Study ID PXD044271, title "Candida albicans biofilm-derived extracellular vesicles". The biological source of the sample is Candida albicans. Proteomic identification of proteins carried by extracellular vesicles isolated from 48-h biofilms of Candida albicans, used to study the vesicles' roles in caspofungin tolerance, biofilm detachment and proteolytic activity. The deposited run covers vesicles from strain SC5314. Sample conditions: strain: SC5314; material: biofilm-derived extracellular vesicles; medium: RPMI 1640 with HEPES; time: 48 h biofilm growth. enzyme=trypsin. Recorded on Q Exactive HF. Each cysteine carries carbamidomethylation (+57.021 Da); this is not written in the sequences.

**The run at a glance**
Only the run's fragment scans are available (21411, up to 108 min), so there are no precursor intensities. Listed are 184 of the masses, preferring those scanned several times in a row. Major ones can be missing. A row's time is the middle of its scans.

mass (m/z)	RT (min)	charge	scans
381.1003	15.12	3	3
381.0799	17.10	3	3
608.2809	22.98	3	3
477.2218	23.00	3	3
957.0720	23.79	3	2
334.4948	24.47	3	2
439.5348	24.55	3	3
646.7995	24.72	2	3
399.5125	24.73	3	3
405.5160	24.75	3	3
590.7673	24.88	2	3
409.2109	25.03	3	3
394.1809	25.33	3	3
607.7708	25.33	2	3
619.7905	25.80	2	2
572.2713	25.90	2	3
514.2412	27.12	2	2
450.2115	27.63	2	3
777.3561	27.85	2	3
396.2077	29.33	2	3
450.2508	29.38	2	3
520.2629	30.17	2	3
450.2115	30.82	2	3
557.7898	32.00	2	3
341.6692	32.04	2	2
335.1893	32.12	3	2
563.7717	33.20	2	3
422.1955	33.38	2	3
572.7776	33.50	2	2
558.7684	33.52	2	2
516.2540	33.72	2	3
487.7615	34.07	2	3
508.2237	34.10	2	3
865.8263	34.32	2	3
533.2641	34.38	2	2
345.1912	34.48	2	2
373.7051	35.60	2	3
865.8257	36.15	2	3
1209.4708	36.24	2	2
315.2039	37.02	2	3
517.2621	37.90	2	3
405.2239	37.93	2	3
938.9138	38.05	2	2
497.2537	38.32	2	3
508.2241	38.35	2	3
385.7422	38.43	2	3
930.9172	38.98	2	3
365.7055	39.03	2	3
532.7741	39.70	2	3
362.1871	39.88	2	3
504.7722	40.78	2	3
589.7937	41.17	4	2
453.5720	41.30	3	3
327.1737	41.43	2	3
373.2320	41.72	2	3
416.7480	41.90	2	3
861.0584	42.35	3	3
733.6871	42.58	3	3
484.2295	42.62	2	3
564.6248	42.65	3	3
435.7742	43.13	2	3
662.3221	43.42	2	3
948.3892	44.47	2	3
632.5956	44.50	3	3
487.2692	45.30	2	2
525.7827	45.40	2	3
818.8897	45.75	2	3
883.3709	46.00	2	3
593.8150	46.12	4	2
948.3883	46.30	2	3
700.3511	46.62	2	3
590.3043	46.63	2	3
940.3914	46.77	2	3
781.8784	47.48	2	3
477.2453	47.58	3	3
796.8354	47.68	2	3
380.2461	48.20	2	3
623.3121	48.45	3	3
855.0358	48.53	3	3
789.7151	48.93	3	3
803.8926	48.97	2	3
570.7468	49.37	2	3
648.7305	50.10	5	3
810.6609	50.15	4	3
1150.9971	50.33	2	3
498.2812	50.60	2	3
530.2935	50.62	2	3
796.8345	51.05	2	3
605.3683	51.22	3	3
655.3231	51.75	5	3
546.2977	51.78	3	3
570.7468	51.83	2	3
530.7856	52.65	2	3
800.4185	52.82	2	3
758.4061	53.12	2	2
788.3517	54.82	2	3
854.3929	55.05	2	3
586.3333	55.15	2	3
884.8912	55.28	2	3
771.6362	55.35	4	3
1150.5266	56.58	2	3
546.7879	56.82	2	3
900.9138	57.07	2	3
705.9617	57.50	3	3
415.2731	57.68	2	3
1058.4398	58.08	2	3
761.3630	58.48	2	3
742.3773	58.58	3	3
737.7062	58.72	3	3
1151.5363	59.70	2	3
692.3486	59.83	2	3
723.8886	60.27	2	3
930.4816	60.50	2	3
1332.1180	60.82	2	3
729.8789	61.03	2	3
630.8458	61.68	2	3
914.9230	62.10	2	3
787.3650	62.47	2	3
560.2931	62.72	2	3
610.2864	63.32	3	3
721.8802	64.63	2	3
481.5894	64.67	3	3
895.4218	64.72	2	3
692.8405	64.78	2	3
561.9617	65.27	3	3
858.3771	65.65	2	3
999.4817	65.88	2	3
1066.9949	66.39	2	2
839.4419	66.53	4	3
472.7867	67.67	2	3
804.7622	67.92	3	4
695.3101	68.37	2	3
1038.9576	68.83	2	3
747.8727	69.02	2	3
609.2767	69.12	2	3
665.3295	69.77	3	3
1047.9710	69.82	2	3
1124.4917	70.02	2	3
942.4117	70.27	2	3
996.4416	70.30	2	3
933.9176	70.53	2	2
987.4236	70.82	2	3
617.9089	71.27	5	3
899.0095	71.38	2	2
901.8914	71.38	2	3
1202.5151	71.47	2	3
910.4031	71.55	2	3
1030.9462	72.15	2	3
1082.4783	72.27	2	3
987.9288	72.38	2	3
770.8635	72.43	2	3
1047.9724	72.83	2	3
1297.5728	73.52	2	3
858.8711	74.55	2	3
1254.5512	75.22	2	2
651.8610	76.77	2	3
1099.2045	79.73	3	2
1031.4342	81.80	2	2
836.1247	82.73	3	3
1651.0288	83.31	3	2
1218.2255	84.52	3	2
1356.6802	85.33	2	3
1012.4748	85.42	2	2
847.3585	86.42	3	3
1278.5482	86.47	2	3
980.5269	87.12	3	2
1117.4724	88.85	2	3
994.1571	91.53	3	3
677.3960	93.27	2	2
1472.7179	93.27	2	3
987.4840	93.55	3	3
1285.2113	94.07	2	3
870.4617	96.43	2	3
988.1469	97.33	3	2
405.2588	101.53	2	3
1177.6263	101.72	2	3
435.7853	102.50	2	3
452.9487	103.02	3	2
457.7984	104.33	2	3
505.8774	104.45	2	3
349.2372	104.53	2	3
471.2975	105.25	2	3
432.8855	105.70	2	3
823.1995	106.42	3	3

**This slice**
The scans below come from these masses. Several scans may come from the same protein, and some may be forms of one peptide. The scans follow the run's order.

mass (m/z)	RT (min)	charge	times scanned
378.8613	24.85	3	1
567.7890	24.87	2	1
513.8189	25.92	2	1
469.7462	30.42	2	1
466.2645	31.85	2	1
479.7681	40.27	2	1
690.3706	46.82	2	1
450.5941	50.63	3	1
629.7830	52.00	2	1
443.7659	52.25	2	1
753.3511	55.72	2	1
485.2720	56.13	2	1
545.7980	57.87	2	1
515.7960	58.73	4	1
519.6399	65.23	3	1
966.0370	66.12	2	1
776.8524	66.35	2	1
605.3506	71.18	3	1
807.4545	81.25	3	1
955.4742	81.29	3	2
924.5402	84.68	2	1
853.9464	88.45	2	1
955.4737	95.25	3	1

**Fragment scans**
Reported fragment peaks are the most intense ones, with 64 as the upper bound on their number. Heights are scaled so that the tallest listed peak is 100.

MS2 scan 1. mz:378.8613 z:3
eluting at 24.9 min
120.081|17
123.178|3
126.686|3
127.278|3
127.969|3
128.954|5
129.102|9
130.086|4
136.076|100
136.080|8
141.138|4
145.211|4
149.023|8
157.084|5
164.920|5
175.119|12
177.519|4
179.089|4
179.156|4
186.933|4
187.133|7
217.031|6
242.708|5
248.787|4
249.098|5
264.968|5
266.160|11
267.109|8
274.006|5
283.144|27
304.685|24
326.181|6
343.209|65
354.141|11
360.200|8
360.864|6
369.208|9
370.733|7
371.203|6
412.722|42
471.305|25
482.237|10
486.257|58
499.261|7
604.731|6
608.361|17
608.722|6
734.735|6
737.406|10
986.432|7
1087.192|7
Likeliest peptide: YFSEHKPAR
Confidence in the match: 99%
Source protein: Isoleucine biosynthesis protein (MMD1, A0A1D8PDX5)
Labelled peaks: imm(F) (120.081) | imm(Y) (136.076) | y1 (175.119) | int(EH-H2O) (249.098) | int(HK) (266.160) | int(EH) (267.109) | a2 (283.144) | y5++ (304.685) | y3-NH3 (326.181) | y3 (343.209) | int(SEH) (354.141) | y6-H2O++ (360.200) | y6++ (369.208) | y7++ (412.722) | y4 (471.305) | int(SEHK) (482.237) | y8++ (486.257) | y5 (608.361) | y6 (737.406)

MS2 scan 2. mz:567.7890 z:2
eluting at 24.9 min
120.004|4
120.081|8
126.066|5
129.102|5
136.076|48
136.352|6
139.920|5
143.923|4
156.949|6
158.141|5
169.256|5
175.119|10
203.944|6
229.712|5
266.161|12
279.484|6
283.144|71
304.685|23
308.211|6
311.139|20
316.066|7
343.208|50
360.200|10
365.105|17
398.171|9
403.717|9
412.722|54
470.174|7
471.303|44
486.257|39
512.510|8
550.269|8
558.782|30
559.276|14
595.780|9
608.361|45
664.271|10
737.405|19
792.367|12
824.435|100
The same neutral mass as scan 1, in a different charge state and at about the same time. Recurring here: that scan's y1, y3, y4, y5, y5++, y6, y7++ and y8++.
Likeliest peptide: YFSEHKPAR
Confidence in the match: 99%
Source protein: Isoleucine biosynthesis protein (MMD1, A0A1D8PDX5)
Labelled peaks: imm(F) (120.081) | imm(Y) (136.076) | y1 (175.119) | int(HK) (266.161) | a2 (283.144) | y5++ (304.685) | b2 (311.139) | y3 (343.208) | y6-H2O++ (360.200) | b3 (398.171) | y7-H2O++ (403.717) | y7++ (412.722) | y4 (471.303) | y8++ (486.257) | prec-H2O++ (558.782) | prec-NH3++ (559.276) | y5 (608.361) | b5 (664.271) | y6 (737.405) | b6 (792.367) | y7 (824.435)

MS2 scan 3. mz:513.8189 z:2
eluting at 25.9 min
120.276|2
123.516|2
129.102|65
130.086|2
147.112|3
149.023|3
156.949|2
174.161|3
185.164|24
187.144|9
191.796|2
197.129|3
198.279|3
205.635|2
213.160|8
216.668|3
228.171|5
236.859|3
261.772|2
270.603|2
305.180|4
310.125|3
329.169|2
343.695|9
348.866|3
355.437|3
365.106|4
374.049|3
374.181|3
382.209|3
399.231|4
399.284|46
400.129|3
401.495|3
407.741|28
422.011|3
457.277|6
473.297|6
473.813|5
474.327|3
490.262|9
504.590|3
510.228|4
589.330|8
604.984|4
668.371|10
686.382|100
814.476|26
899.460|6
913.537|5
Likeliest peptide: IVKPVGQASK
Confidence in the match: 98%
Source protein: Calcium channel YVC1 (YVC1, Q5A2J7)
Labelled peaks: y1-H2O (129.102) | y1-NH3 (130.086) | y1 (147.112) | a2 (185.164) | int(PV) (197.129) | b2 (213.160) | int(VK) (228.171) | y3 (305.180) | y7++ (343.695) | int(PVGQ) (382.209) | y8-NH3++ (399.231) | y8++ (407.741) | y9++ (457.277) | y5 (490.262) | y6 (589.330) | y7-H2O (668.371) | y7 (686.382) | y8 (814.476) | y9 (913.537)

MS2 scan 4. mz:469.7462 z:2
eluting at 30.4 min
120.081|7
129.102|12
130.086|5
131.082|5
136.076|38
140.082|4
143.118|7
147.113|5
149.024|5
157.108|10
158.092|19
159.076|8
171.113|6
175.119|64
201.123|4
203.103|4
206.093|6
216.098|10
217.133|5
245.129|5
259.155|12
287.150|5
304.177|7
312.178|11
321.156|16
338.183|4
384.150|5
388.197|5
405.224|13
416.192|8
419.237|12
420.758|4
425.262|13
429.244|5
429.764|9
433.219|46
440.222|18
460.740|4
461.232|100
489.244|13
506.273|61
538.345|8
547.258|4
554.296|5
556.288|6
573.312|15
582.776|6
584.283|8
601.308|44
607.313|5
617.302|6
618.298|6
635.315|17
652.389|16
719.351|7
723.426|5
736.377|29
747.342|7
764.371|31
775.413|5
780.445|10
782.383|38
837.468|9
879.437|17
Likeliest peptide: RFEPAYR
Confidence in the match: 99%
Source protein: Small ribosomal subunit protein eS24 (RPS24, Q5A7K0)
Labelled peaks: imm(F) (120.081) | imm(Y) (136.076) | y1-H2O (157.108) | y1-NH3 (158.092) | y1 (175.119) | y4-NH3++ (245.129) | b2-NH3 (287.150) | b2 (304.177) | y2-NH3 (321.156) | y2 (338.183) | a3 (405.224) | b3-NH3 (416.192) | b3 (433.219) | prec-H2O++ (460.740) | prec-NH3++ (461.232) | y4-NH3 (489.244) | y4 (506.273) | a5 (573.312) | b5-NH3 (584.283) | b5 (601.308) | y5-H2O (617.302) | y5 (635.315) | a6 (736.377) | b6-NH3 (747.342) | b6 (764.371) | y6 (782.383)

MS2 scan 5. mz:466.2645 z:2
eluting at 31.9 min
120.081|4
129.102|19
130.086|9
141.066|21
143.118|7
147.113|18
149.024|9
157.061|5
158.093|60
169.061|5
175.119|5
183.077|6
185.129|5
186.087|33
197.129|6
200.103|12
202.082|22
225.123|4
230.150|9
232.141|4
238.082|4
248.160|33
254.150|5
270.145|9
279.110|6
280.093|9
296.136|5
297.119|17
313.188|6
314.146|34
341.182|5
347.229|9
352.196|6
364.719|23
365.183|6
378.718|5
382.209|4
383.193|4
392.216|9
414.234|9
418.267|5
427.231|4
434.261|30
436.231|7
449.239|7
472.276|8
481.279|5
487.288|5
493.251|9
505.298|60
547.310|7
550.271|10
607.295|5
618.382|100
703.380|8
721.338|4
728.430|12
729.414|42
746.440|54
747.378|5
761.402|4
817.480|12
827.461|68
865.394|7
Likeliest peptide: NAQLASVTK
Confidence in the match: 99%
Source protein: Proteasome subunit alpha type (PUP2, Q59PZ1)
Labelled peaks: y1-H2O (129.102) | y1-NH3 (130.086) | y1 (147.113) | a2 (158.093) | b2-NH3 (169.061) | int(LA) (185.129) | b2 (186.087) | int(AQ) (200.103) | y2-H2O (230.150) | y2 (248.160) | b3-H2O (296.136) | b3-NH3 (297.119) | int(AQL) (313.188) | b3 (314.146) | y3 (347.229) | y7-H2O++ (364.719) | b4 (427.231) | y4 (434.261) | y5-H2O (487.288) | y5 (505.298) | y6 (618.382) | y7-H2O (728.430) | y7-NH3 (729.414) | y7 (746.440) | y8 (817.480)

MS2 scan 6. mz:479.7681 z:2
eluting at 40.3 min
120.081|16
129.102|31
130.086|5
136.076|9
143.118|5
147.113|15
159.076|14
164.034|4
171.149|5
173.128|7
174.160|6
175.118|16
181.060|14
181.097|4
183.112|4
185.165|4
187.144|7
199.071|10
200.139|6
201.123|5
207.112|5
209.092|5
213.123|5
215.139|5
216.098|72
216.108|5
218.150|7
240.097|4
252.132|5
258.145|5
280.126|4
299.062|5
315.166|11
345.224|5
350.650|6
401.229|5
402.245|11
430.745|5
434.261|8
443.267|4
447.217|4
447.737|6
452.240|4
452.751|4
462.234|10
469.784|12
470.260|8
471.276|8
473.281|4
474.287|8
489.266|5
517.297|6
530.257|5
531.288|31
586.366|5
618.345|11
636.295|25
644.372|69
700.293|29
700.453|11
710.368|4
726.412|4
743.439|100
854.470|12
Likeliest peptide: SQVLENLR
Confidence in the match: 98%
Source protein: Heat shock protein 78, mitochondrial (HSP78, Q96UX5)
Labelled peaks: y1 (175.118) | b2-NH3 (199.071) | b2 (216.098) | b3 (315.166) | y3 (402.245) | int(QVLE) (470.260) | y4 (531.288) | y5 (644.372) | y6-NH3 (726.412) | y6 (743.439) | y7-NH3 (854.470)

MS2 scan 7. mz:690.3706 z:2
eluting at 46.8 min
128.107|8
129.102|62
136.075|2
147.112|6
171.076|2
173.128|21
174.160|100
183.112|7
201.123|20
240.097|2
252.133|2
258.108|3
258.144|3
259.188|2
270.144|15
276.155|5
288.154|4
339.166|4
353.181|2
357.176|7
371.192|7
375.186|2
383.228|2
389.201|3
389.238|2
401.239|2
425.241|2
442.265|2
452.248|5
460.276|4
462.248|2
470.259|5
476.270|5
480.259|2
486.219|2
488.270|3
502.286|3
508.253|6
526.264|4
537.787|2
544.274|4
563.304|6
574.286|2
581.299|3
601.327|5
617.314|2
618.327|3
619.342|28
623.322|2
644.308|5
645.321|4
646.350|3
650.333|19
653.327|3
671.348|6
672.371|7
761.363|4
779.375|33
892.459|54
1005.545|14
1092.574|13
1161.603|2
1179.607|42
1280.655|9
Likeliest peptide: VTSSLLESSSIEK
Confidence in the match: 90%
Source protein: Proteasome subunit alpha type (PUP2, Q59PZ1)
Labelled peaks: y1-H2O (129.102) | y1 (147.112) | a2 (173.128) | b2-H2O (183.112) | b2 (201.123) | y2-H2O (258.144) | b3-H2O (270.144) | y2 (276.155) | b3 (288.154) | b4-H2O (357.176) | b4 (375.186) | int(TSSL) (389.201) | y3 (389.238) | int(SSLL) (401.239) | a5 (460.276) | b5-H2O (470.259) | y4 (476.270) | b5 (488.270) | y10-H2O++ (537.787) | y5 (563.304) | y11-H2O++ (581.299) | y6 (650.333) | y7-H2O (761.363) | y7 (779.375) | y8 (892.459) | y9 (1005.545) | y10 (1092.574) | y11-H2O (1161.603) | y11 (1179.607) | y12 (1280.655)

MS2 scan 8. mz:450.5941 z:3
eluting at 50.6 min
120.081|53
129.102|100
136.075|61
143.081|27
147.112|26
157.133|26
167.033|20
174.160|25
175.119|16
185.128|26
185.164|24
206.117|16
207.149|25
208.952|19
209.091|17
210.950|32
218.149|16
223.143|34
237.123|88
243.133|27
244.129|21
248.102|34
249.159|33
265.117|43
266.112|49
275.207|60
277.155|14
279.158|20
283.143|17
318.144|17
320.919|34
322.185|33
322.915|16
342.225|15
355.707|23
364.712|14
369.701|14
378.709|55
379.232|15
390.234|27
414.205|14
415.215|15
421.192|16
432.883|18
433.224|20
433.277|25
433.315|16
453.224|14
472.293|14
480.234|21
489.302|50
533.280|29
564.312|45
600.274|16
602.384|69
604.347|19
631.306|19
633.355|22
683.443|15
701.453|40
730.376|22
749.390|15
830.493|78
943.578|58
Likeliest peptide: AATYIEVLVDKK
Confidence in the match: 99%
Source protein: 2-isopropylmalate synthase (LEU42, A0A1D8PIF8)
Labelled peaks: y1-H2O (129.102) | imm(Y) (136.075) | b2 (143.081) | y1 (147.112) | b3 (244.129) | y2 (275.207) | y6-H2O++ (342.225) | y3 (390.234) | y8++ (472.293) | y4 (489.302) | y5 (602.384) | y10++ (604.347) | b6-H2O (631.306) | y6-H2O (683.443) | y6 (701.453) | b7-H2O (730.376) | y7 (830.493) | y8 (943.578)

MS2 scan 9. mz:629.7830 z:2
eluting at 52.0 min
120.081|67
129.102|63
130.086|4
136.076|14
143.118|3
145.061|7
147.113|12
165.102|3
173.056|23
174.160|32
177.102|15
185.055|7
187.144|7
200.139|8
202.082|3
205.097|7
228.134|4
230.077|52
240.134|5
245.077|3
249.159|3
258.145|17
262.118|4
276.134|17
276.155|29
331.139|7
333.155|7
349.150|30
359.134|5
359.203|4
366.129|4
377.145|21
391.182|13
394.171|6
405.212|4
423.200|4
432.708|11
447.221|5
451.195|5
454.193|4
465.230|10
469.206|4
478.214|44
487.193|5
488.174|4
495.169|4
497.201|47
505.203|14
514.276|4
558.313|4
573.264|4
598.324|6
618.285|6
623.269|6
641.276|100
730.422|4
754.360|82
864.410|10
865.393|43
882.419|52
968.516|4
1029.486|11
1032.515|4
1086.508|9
Likeliest peptide: DGGFQIYSDEK
Confidence in the match: 99%
Source protein: Proteasome subunit alpha type (PUP2, Q59PZ1)
Labelled peaks: imm(F) (120.081) | y1-H2O (129.102) | y1-NH3 (130.086) | imm(Y) (136.076) | a2 (145.061) | y1 (147.113) | b2 (173.056) | int(GF-CO) (177.102) | a3 (202.082) | int(GF) (205.097) | b3 (230.077) | int(DE) (245.077) | y2-H2O (258.145) | int(GGF) (262.118) | int(FQ) (276.134) | y2 (276.155) | int(GFQ) (333.155) | a4 (349.150) | b4-H2O (359.134) | int(YSD) (366.129) | b4 (377.145) | y3 (391.182) | int(QIY) (405.212) | y7-H2O++ (432.708) | y4 (478.214) | b5-H2O (487.193) | b5-NH3 (488.174) | int(YSDE) (495.169) | b5 (505.203) | b6 (618.285) | y5-H2O (623.269) | y5 (641.276) | y6 (754.360) | y7-H2O (864.410) | y7-NH3 (865.393) | y7 (882.419) | y8 (1029.486) | y9 (1086.508)

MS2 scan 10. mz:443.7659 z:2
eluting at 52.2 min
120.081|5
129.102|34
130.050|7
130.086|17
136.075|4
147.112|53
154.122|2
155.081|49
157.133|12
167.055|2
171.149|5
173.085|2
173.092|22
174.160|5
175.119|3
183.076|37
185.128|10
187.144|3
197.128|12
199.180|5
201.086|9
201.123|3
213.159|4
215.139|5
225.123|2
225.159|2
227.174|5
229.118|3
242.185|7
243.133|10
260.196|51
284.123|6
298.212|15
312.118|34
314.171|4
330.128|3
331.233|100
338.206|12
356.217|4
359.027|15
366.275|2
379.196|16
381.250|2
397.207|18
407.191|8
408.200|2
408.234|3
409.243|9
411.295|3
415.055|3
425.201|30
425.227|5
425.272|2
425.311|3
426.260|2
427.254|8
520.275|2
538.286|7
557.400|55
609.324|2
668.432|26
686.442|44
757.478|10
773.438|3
Likeliest peptide: EAELLALK
Confidence in the match: 99%
Source protein: Proteasome subunit alpha type (PUP2, Q59PZ1)
Labelled peaks: y1-H2O (129.102) | y1-NH3 (130.086) | y1 (147.112) | int(LA-CO) (157.133) | a2 (173.092) | b2-H2O (183.076) | int(LA) (185.128) | int(LL-CO) (199.180) | b2 (201.086) | int(EL-CO) (215.139) | int(EL-H2O) (225.123) | int(LL) (227.174) | y2-H2O (242.185) | int(EL) (243.133) | y2 (260.196) | int(LLA) (298.212) | b3-H2O (312.118) | int(AEL) (314.171) | b3 (330.128) | y3 (331.233) | int(ELL-H2O) (338.206) | int(ELL) (356.217) | int(LLAL) (411.295) | b4-H2O (425.201) | int(AELL) (427.254) | b5-H2O (538.286) | y5 (557.400) | b6-H2O (609.324) | y6-H2O (668.432) | y6 (686.442) | y7 (757.478)

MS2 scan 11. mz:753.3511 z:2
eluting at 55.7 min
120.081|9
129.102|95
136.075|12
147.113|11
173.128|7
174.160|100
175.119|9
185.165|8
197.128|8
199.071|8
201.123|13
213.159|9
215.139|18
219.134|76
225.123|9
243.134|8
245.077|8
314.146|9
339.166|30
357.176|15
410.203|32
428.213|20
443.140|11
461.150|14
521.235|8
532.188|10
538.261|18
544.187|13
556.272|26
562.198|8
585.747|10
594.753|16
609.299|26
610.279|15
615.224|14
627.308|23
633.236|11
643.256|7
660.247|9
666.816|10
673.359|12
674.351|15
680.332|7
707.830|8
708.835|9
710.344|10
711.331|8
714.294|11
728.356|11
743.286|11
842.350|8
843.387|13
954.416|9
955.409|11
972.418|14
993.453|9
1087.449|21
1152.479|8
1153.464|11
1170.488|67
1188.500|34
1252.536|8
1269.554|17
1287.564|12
Likeliest peptide: ELNAQATDEDTVIS
Confidence in the match: 99%
Source protein: Proteasome subunit alpha type (PUP2, Q59PZ1)
Labelled peaks: int(VI-CO) (185.165) | y2-H2O (201.123) | int(VI) (213.159) | a2 (215.139) | y2 (219.134) | b2-H2O (225.123) | b2 (243.134) | int(DE) (245.077) | int(NAQ) (314.146) | b3-H2O (339.166) | b3 (357.176) | b4-H2O (410.203) | b4 (428.213) | int(TDED) (461.150) | b5-H2O (538.261) | b5 (556.272) | b6-H2O (609.299) | b6-NH3 (610.279) | b6 (627.308) | b7-H2O (710.344) | b7-NH3 (711.331) | b7 (728.356) | b8 (843.387) | b9-H2O (954.416) | b9 (972.418) | b10 (1087.449) | b11-H2O (1170.488) | b11 (1188.500) | b12-H2O (1269.554) | b12 (1287.564)

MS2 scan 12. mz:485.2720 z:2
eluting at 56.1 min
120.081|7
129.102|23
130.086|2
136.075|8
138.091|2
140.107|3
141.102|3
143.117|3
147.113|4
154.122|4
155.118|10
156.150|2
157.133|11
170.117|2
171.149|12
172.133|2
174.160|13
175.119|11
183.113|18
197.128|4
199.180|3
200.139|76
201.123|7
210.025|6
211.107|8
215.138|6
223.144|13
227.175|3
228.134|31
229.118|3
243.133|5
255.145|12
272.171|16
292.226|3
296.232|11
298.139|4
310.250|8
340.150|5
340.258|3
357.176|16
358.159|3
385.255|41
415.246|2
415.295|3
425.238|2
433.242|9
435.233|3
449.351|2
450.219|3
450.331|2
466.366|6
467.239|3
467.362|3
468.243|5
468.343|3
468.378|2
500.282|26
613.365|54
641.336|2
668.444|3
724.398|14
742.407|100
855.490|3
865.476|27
Likeliest peptide: NLELDLPR
Confidence in the match: 99%
Source protein: 2-isopropylmalate synthase (LEU42, A0A1D8PIF8)
Labelled peaks: y1 (175.119) | a2 (200.139) | int(LD-CO) (201.123) | b2-NH3 (211.107) | int(LE-CO) (215.138) | b2 (228.134) | int(LD) (229.118) | int(LE) (243.133) | y2-NH3 (255.145) | y2 (272.171) | b3-NH3 (340.150) | b3 (357.176) | int(ELD) (358.159) | y3 (385.255) | y4 (500.282) | y5 (613.365) | y6-H2O (724.398) | y6 (742.407) | y7 (855.490)

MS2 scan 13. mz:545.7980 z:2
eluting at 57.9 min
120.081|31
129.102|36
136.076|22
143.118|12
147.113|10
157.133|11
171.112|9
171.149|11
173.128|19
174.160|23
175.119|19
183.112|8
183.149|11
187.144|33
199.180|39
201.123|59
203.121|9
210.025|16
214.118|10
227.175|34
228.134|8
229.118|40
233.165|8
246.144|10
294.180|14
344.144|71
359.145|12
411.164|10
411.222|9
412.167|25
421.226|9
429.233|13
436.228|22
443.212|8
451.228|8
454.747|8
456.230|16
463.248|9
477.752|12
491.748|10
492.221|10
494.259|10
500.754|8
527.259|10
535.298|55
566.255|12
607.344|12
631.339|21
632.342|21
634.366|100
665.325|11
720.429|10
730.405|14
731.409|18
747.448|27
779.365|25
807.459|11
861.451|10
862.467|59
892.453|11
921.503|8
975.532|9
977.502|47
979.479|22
Likeliest peptide: IDDIVVFNR
Confidence in the match: 99%
Source protein: Heat shock protein 78, mitochondrial (HSP78, Q96UX5)
Labelled peaks: imm(F) (120.081) | y1 (175.119) | a2 (201.123) | b2 (229.118) | b3 (344.144) | y3 (436.228) | int(DDIV) (443.212) | y4 (535.298) | y5 (634.366) | y6 (747.448) | y8 (977.502)

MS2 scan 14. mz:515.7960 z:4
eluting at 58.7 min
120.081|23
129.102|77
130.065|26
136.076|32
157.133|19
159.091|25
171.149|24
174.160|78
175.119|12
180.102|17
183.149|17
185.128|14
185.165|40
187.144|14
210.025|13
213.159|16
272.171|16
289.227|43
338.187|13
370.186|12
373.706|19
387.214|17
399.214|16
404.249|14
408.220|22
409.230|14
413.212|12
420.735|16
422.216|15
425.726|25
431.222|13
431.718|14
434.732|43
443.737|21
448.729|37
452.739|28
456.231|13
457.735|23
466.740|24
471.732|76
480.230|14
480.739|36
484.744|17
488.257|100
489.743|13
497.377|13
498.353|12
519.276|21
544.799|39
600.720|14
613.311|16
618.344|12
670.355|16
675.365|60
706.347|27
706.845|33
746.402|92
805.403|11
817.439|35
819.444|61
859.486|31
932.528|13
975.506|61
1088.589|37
Likeliest peptide: LM[Oxidation]SRPFGVALLIAGVDKEK
Confidence in the match: 99%
Source protein: Proteasome subunit alpha type (PUP2, Q59PZ1)
Labelled peaks: imm(F) (120.081) | y1-H2O (129.102) | y6++ (338.187) | y7++ (373.706) | y3 (404.249) | b8-H2O++ (443.737) | b8++ (452.739) | b9++ (488.257) | y4 (519.276) | b10++ (544.799) | y5 (618.344) | y6 (675.365) | y7 (746.402) | b7 (805.403) | y8 (859.486) | b9 (975.506) | b10 (1088.589)

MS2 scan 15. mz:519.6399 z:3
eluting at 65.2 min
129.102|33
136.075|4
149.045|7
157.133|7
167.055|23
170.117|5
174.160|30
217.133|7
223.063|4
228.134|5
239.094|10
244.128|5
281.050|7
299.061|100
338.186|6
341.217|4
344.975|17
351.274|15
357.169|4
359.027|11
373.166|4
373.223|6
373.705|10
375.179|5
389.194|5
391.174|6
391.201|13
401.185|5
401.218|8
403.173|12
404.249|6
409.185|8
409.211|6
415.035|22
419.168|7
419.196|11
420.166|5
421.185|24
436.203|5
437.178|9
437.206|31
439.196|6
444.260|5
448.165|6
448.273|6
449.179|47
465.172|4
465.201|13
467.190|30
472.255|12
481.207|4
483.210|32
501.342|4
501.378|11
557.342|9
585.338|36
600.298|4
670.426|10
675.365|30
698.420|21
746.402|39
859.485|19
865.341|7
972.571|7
Compared with scan 14, this peptide measures about 503.26 Da lighter. The peaks in common include that scan's y3, y6, y6++, y7, y7++ and y8. Moved by the same mass: that scan's b9 to 472.255 (b5 here), b10 to 585.338 (b6 here).
Likeliest peptide: PFGVALLIAGVDKEK
Confidence in the match: 99%
Source protein: Proteasome subunit alpha type (PUP2, Q59PZ1)
Labelled peaks: y1-H2O (129.102) | a2 (217.133) | int(GVA) (228.134) | y6++ (338.186) | int(GVAL) (341.217) | a4 (373.223) | y7++ (373.705) | b4 (401.218) | y3 (404.249) | a5 (444.260) | b5 (472.255) | a6 (557.342) | b6 (585.338) | a7 (670.426) | y6 (675.365) | b7 (698.420) | y7 (746.402) | y8 (859.485) | y9 (972.571)

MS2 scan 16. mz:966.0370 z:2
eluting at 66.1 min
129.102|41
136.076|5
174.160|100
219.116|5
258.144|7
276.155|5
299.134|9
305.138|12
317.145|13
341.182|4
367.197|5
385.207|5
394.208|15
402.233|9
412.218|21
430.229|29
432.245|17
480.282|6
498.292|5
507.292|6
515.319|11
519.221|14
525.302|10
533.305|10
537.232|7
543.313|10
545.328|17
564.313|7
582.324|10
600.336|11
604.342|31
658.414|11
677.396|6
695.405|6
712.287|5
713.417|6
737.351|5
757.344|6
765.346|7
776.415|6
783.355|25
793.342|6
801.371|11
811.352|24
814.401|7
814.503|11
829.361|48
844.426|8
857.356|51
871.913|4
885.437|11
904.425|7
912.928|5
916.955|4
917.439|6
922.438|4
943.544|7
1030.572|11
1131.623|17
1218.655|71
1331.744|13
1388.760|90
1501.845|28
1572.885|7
Likeliest peptide: LGSTAIGISTSEGVILGVEK
Confidence in the match: 99%
Source protein: Proteasome subunit alpha type (PUP2, Q59PZ1)
Labelled peaks: y1-H2O (129.102) | b3 (258.144) | y2 (276.155) | int(GSTA) (317.145) | b4-H2O (341.182) | a5 (402.233) | b5-H2O (412.218) | b5 (430.229) | y4 (432.245) | a6 (515.319) | b6-H2O (525.302) | b6 (543.313) | y5 (545.328) | b7-H2O (582.324) | b7 (600.336) | y6 (658.414) | b8-H2O (695.405) | b8 (713.417) | y8 (814.503) | y9 (943.544) | y10 (1030.572) | y11 (1131.623) | y12 (1218.655) | y13 (1331.744) | y14 (1388.760) | y15 (1501.845) | y16 (1572.885)

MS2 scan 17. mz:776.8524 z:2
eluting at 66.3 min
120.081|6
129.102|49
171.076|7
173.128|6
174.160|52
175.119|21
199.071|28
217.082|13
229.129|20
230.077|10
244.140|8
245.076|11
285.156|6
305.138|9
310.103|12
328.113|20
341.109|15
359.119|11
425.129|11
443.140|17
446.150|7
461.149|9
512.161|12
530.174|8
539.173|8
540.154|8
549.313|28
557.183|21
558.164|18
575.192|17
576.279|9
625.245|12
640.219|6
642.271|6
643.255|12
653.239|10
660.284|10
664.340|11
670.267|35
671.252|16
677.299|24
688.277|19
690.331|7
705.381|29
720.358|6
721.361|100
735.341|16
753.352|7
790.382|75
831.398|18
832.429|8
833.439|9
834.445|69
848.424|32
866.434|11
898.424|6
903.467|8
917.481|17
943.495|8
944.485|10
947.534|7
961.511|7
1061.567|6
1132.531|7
Likeliest peptide: no peptide assigned

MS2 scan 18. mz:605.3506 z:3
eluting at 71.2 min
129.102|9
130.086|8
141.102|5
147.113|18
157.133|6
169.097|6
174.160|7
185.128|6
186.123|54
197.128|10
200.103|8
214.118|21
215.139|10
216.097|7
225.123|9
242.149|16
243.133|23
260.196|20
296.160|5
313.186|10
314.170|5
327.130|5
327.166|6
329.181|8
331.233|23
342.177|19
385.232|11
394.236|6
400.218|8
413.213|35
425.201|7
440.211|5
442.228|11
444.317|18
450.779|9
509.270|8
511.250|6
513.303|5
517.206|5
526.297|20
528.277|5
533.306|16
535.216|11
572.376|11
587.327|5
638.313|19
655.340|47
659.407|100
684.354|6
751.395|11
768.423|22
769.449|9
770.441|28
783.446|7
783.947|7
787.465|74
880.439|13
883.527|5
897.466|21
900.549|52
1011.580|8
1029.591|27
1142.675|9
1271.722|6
Likeliest peptide: LTN[Deamidated]LLEVVVAENKELK isolated at M+1
Confidence in the match: 40%
Also possible: LTNLLEVVVAENKELK isolated at M+2 10%; anything else 50%
Source protein: Calcium channel YVC1 (YVC1, Q5A2J7), if the peptide is right
Labelled peaks for the leading candidate: y1-H2O (129.102) | y1-NH3 (130.086) | y1 (147.113) | b2-H2O (197.128) | b2 (215.139) | y2 (260.196) | b14-H2O++ (768.423) | y9-H2O (1011.580) | y9 (1029.591)

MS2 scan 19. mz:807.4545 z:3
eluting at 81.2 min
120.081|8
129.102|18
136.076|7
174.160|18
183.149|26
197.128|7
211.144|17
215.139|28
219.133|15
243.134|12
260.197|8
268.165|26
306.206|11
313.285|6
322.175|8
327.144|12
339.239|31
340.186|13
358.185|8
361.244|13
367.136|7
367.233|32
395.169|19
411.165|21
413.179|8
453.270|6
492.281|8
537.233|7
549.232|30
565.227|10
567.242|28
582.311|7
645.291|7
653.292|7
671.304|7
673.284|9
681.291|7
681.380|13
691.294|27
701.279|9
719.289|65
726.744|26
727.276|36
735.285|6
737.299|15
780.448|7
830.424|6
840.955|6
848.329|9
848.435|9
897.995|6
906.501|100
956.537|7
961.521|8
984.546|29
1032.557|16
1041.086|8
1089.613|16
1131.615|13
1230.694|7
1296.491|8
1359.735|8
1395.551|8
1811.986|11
Likeliest peptide: ELPLGVPLEIEVVAIEKDDTKL
Confidence in the match: 99%
Source protein: Isoleucine biosynthesis protein (MMD1, A0A1D8PDX5)
Labelled peaks: a2 (215.139) | b2 (243.134) | y2 (260.197) | int(PLG) (268.165) | b3-H2O (322.175) | b3 (340.186) | y3 (361.244) | int(PLGV) (367.233) | b4 (453.270) | b5-H2O (492.281) | int(PLEIE) (582.311) | int(PLEIEV) (681.380) | y20+++ (726.744) | y7-H2O (830.424) | y7 (848.435) | y16-NH3++ (897.995) | y16++ (906.501) | y8 (961.521) | y18++ (984.546) | y9 (1032.557) | y19++ (1041.086) | y20++ (1089.613) | y10 (1131.615) | y11 (1230.694) | y12 (1359.735) | y16 (1811.986)

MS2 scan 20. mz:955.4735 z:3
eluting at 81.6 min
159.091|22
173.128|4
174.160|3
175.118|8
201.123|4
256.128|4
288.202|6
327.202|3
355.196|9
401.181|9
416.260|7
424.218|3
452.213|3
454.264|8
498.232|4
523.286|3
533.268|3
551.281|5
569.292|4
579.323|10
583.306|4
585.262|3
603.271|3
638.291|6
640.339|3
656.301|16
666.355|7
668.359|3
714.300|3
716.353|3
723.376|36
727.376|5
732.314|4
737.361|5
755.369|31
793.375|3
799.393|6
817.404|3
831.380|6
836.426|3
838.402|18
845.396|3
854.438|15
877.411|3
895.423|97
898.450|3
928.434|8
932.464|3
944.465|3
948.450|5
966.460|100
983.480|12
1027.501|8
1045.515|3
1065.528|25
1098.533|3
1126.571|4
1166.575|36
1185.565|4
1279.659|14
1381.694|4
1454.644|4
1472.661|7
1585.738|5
Likeliest peptide: none found

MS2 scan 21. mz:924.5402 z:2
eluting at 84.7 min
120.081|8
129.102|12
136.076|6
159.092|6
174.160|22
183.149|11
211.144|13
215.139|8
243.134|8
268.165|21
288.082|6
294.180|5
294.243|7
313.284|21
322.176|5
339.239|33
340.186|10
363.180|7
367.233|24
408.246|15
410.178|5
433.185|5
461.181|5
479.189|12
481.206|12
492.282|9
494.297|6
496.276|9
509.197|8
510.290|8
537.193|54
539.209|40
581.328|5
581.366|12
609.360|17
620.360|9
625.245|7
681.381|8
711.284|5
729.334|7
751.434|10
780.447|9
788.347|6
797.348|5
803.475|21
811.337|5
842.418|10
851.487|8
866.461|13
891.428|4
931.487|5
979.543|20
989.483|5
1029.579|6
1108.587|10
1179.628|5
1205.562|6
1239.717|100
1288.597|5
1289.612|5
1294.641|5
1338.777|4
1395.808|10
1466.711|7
Compared with scan 19, this peptide measures about 572.28 Da lighter. Shared peaks include scan 19's b2 and b3. Moved by the same mass, divided by the ion's charge: scan 19's y16 to 1239.717 (y11 here), y16++ to 620.360 (y11++ here), y20++ to 803.475 (y15++ here).
Likeliest peptide: ELPLGVPLEIEVVAIEK
Confidence in the match: 90%
Source protein: Isoleucine biosynthesis protein (MMD1, A0A1D8PDX5)
Labelled peaks: y1-H2O (129.102) | a2 (215.139) | b2 (243.134) | int(PLG) (268.165) | b3-H2O (322.176) | b3 (340.186) | int(PLGV) (367.233) | b5-H2O (492.282) | b5 (510.290) | a6 (581.366) | b6 (609.360) | y11++ (620.360) | int(PLEIEV) (681.381) | y15++ (803.475) | y9 (1029.579) | y11 (1239.717) | y12 (1338.777) | y13 (1395.808)

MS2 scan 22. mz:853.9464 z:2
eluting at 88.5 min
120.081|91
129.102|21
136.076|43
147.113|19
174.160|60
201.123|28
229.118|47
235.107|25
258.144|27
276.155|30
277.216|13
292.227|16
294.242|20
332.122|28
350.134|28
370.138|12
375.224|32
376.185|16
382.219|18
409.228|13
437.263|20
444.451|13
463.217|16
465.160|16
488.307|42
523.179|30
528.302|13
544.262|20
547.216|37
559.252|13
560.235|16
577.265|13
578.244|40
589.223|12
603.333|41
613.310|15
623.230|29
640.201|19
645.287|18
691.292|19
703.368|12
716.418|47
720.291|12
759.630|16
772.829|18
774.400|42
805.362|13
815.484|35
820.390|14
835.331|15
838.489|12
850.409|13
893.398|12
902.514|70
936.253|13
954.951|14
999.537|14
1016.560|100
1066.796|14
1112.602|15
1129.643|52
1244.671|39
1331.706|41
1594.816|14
Likeliest peptide: LDFSDLNSVIDIVEK
Confidence in the match: 99%
Source protein: 2-isopropylmalate synthase (LEU42, A0A1D8PIF8)
Labelled peaks: imm(F) (120.081) | y1-H2O (129.102) | y1 (147.113) | a2 (201.123) | b2 (229.118) | int(FS) (235.107) | y2-H2O (258.144) | y2 (276.155) | int(DFS-H2O) (332.122) | int(DFS) (350.134) | y3 (375.224) | b3 (376.185) | b4 (463.217) | int(DFSD) (465.160) | y4 (488.307) | b5-H2O (560.235) | b5 (578.244) | y5 (603.333) | y6 (716.418) | y7 (815.484) | y8 (902.514) | y9-NH3 (999.537) | y9 (1016.560) | y10 (1129.643) | y11 (1244.671) | y12 (1331.706)

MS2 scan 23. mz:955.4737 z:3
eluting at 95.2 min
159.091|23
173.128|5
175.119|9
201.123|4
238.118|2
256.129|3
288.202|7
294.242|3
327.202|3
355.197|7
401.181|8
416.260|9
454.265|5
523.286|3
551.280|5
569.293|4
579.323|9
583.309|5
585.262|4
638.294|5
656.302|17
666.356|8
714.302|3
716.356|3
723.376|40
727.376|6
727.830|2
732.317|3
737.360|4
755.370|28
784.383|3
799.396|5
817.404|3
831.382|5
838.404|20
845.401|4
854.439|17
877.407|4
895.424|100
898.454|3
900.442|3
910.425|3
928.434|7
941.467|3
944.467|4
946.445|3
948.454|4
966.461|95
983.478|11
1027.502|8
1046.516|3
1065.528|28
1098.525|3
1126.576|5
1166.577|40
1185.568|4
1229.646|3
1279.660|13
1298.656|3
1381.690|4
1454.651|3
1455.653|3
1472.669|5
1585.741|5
Likeliest peptide: SLAQFLFNDKNAVVRFDMSEFQEK isolated at M+1
Confidence in the match: 35%
Also possible: anything else 65%
Source protein: Heat shock protein 78, mitochondrial (HSP78, Q96UX5), if the peptide is right
Labelled peaks: a2 (173.128) | b2 (201.123) | y4 (551.280) | b13-NH3++ (716.356) | y13-H2O++ (784.383) | y13 (1585.741)

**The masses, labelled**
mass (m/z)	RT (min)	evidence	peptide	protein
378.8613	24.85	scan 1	YFSEHKPAR	MMD1
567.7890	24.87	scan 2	YFSEHKPAR	MMD1
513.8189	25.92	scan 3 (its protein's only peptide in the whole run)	IVKPVGQASK	YVC1 (rests on one peptide)
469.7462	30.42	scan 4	RFEPAYR	RPS24
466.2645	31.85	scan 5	NAQLASVTK	PUP2
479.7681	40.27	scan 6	SQVLENLR	HSP78
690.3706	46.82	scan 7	VTSSLLESSSIEK	PUP2
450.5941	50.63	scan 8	AATYIEVLVDKK	LEU42
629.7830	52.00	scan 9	DGGFQIYSDEK	PUP2
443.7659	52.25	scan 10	EAELLALK	PUP2
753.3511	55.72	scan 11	ELNAQATDEDTVIS	PUP2
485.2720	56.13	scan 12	NLELDLPR	LEU42
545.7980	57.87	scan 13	IDDIVVFNR	HSP78
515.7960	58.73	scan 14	LM[Oxidation]SRPFGVALLIAGVDKEK	PUP2
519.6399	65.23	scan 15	PFGVALLIAGVDKEK	PUP2
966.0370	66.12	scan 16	LGSTAIGISTSEGVILGVEK	PUP2
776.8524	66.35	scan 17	unknown	-
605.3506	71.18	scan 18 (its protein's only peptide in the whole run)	LTN[Deamidated]LLEVVVAENKELK isolated at M+1 (only a guess)	YVC1, if the peptide is right (rests on one peptide)
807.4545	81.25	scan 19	ELPLGVPLEIEVVAIEKDDTKL	MMD1
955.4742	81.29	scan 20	unknown	-
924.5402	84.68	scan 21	ELPLGVPLEIEVVAIEK	MMD1
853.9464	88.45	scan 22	LDFSDLNSVIDIVEK	LEU42
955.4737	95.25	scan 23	SLAQFLFNDKNAVVRFDMSEFQEK isolated at M+1 (only a guess)	HSP78, if the peptide is right

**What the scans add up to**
- Scans 1, 2, 19 and 21: 3 peptides of Isoleucine biosynthesis protein (MMD1, A0A1D8PDX5). These scans cover residues 120-128 and 135-156 of its 156 residues.
- Scans 5, 7, 9, 10, 11, 14, 15 and 16: 8 peptides of Proteasome subunit alpha type (PUP2, Q59PZ1). These scans cover residues 33-52, 54-66, 133-151, 195-202, 216-235 and 242-255 of its 255 residues.
- Scans 6 and 13: 2 peptides of Heat shock protein 78, mitochondrial (HSP78, Q96UX5). These scans cover residues 672-679 and 690-698 of its 812 residues. Scan 23 may belong here too.
- Scans 8, 12 and 22: 3 peptides of 2-isopropylmalate synthase (LEU42, A0A1D8PIF8). These scans cover residues 300-314, 402-409 and 527-538 of its 571 residues.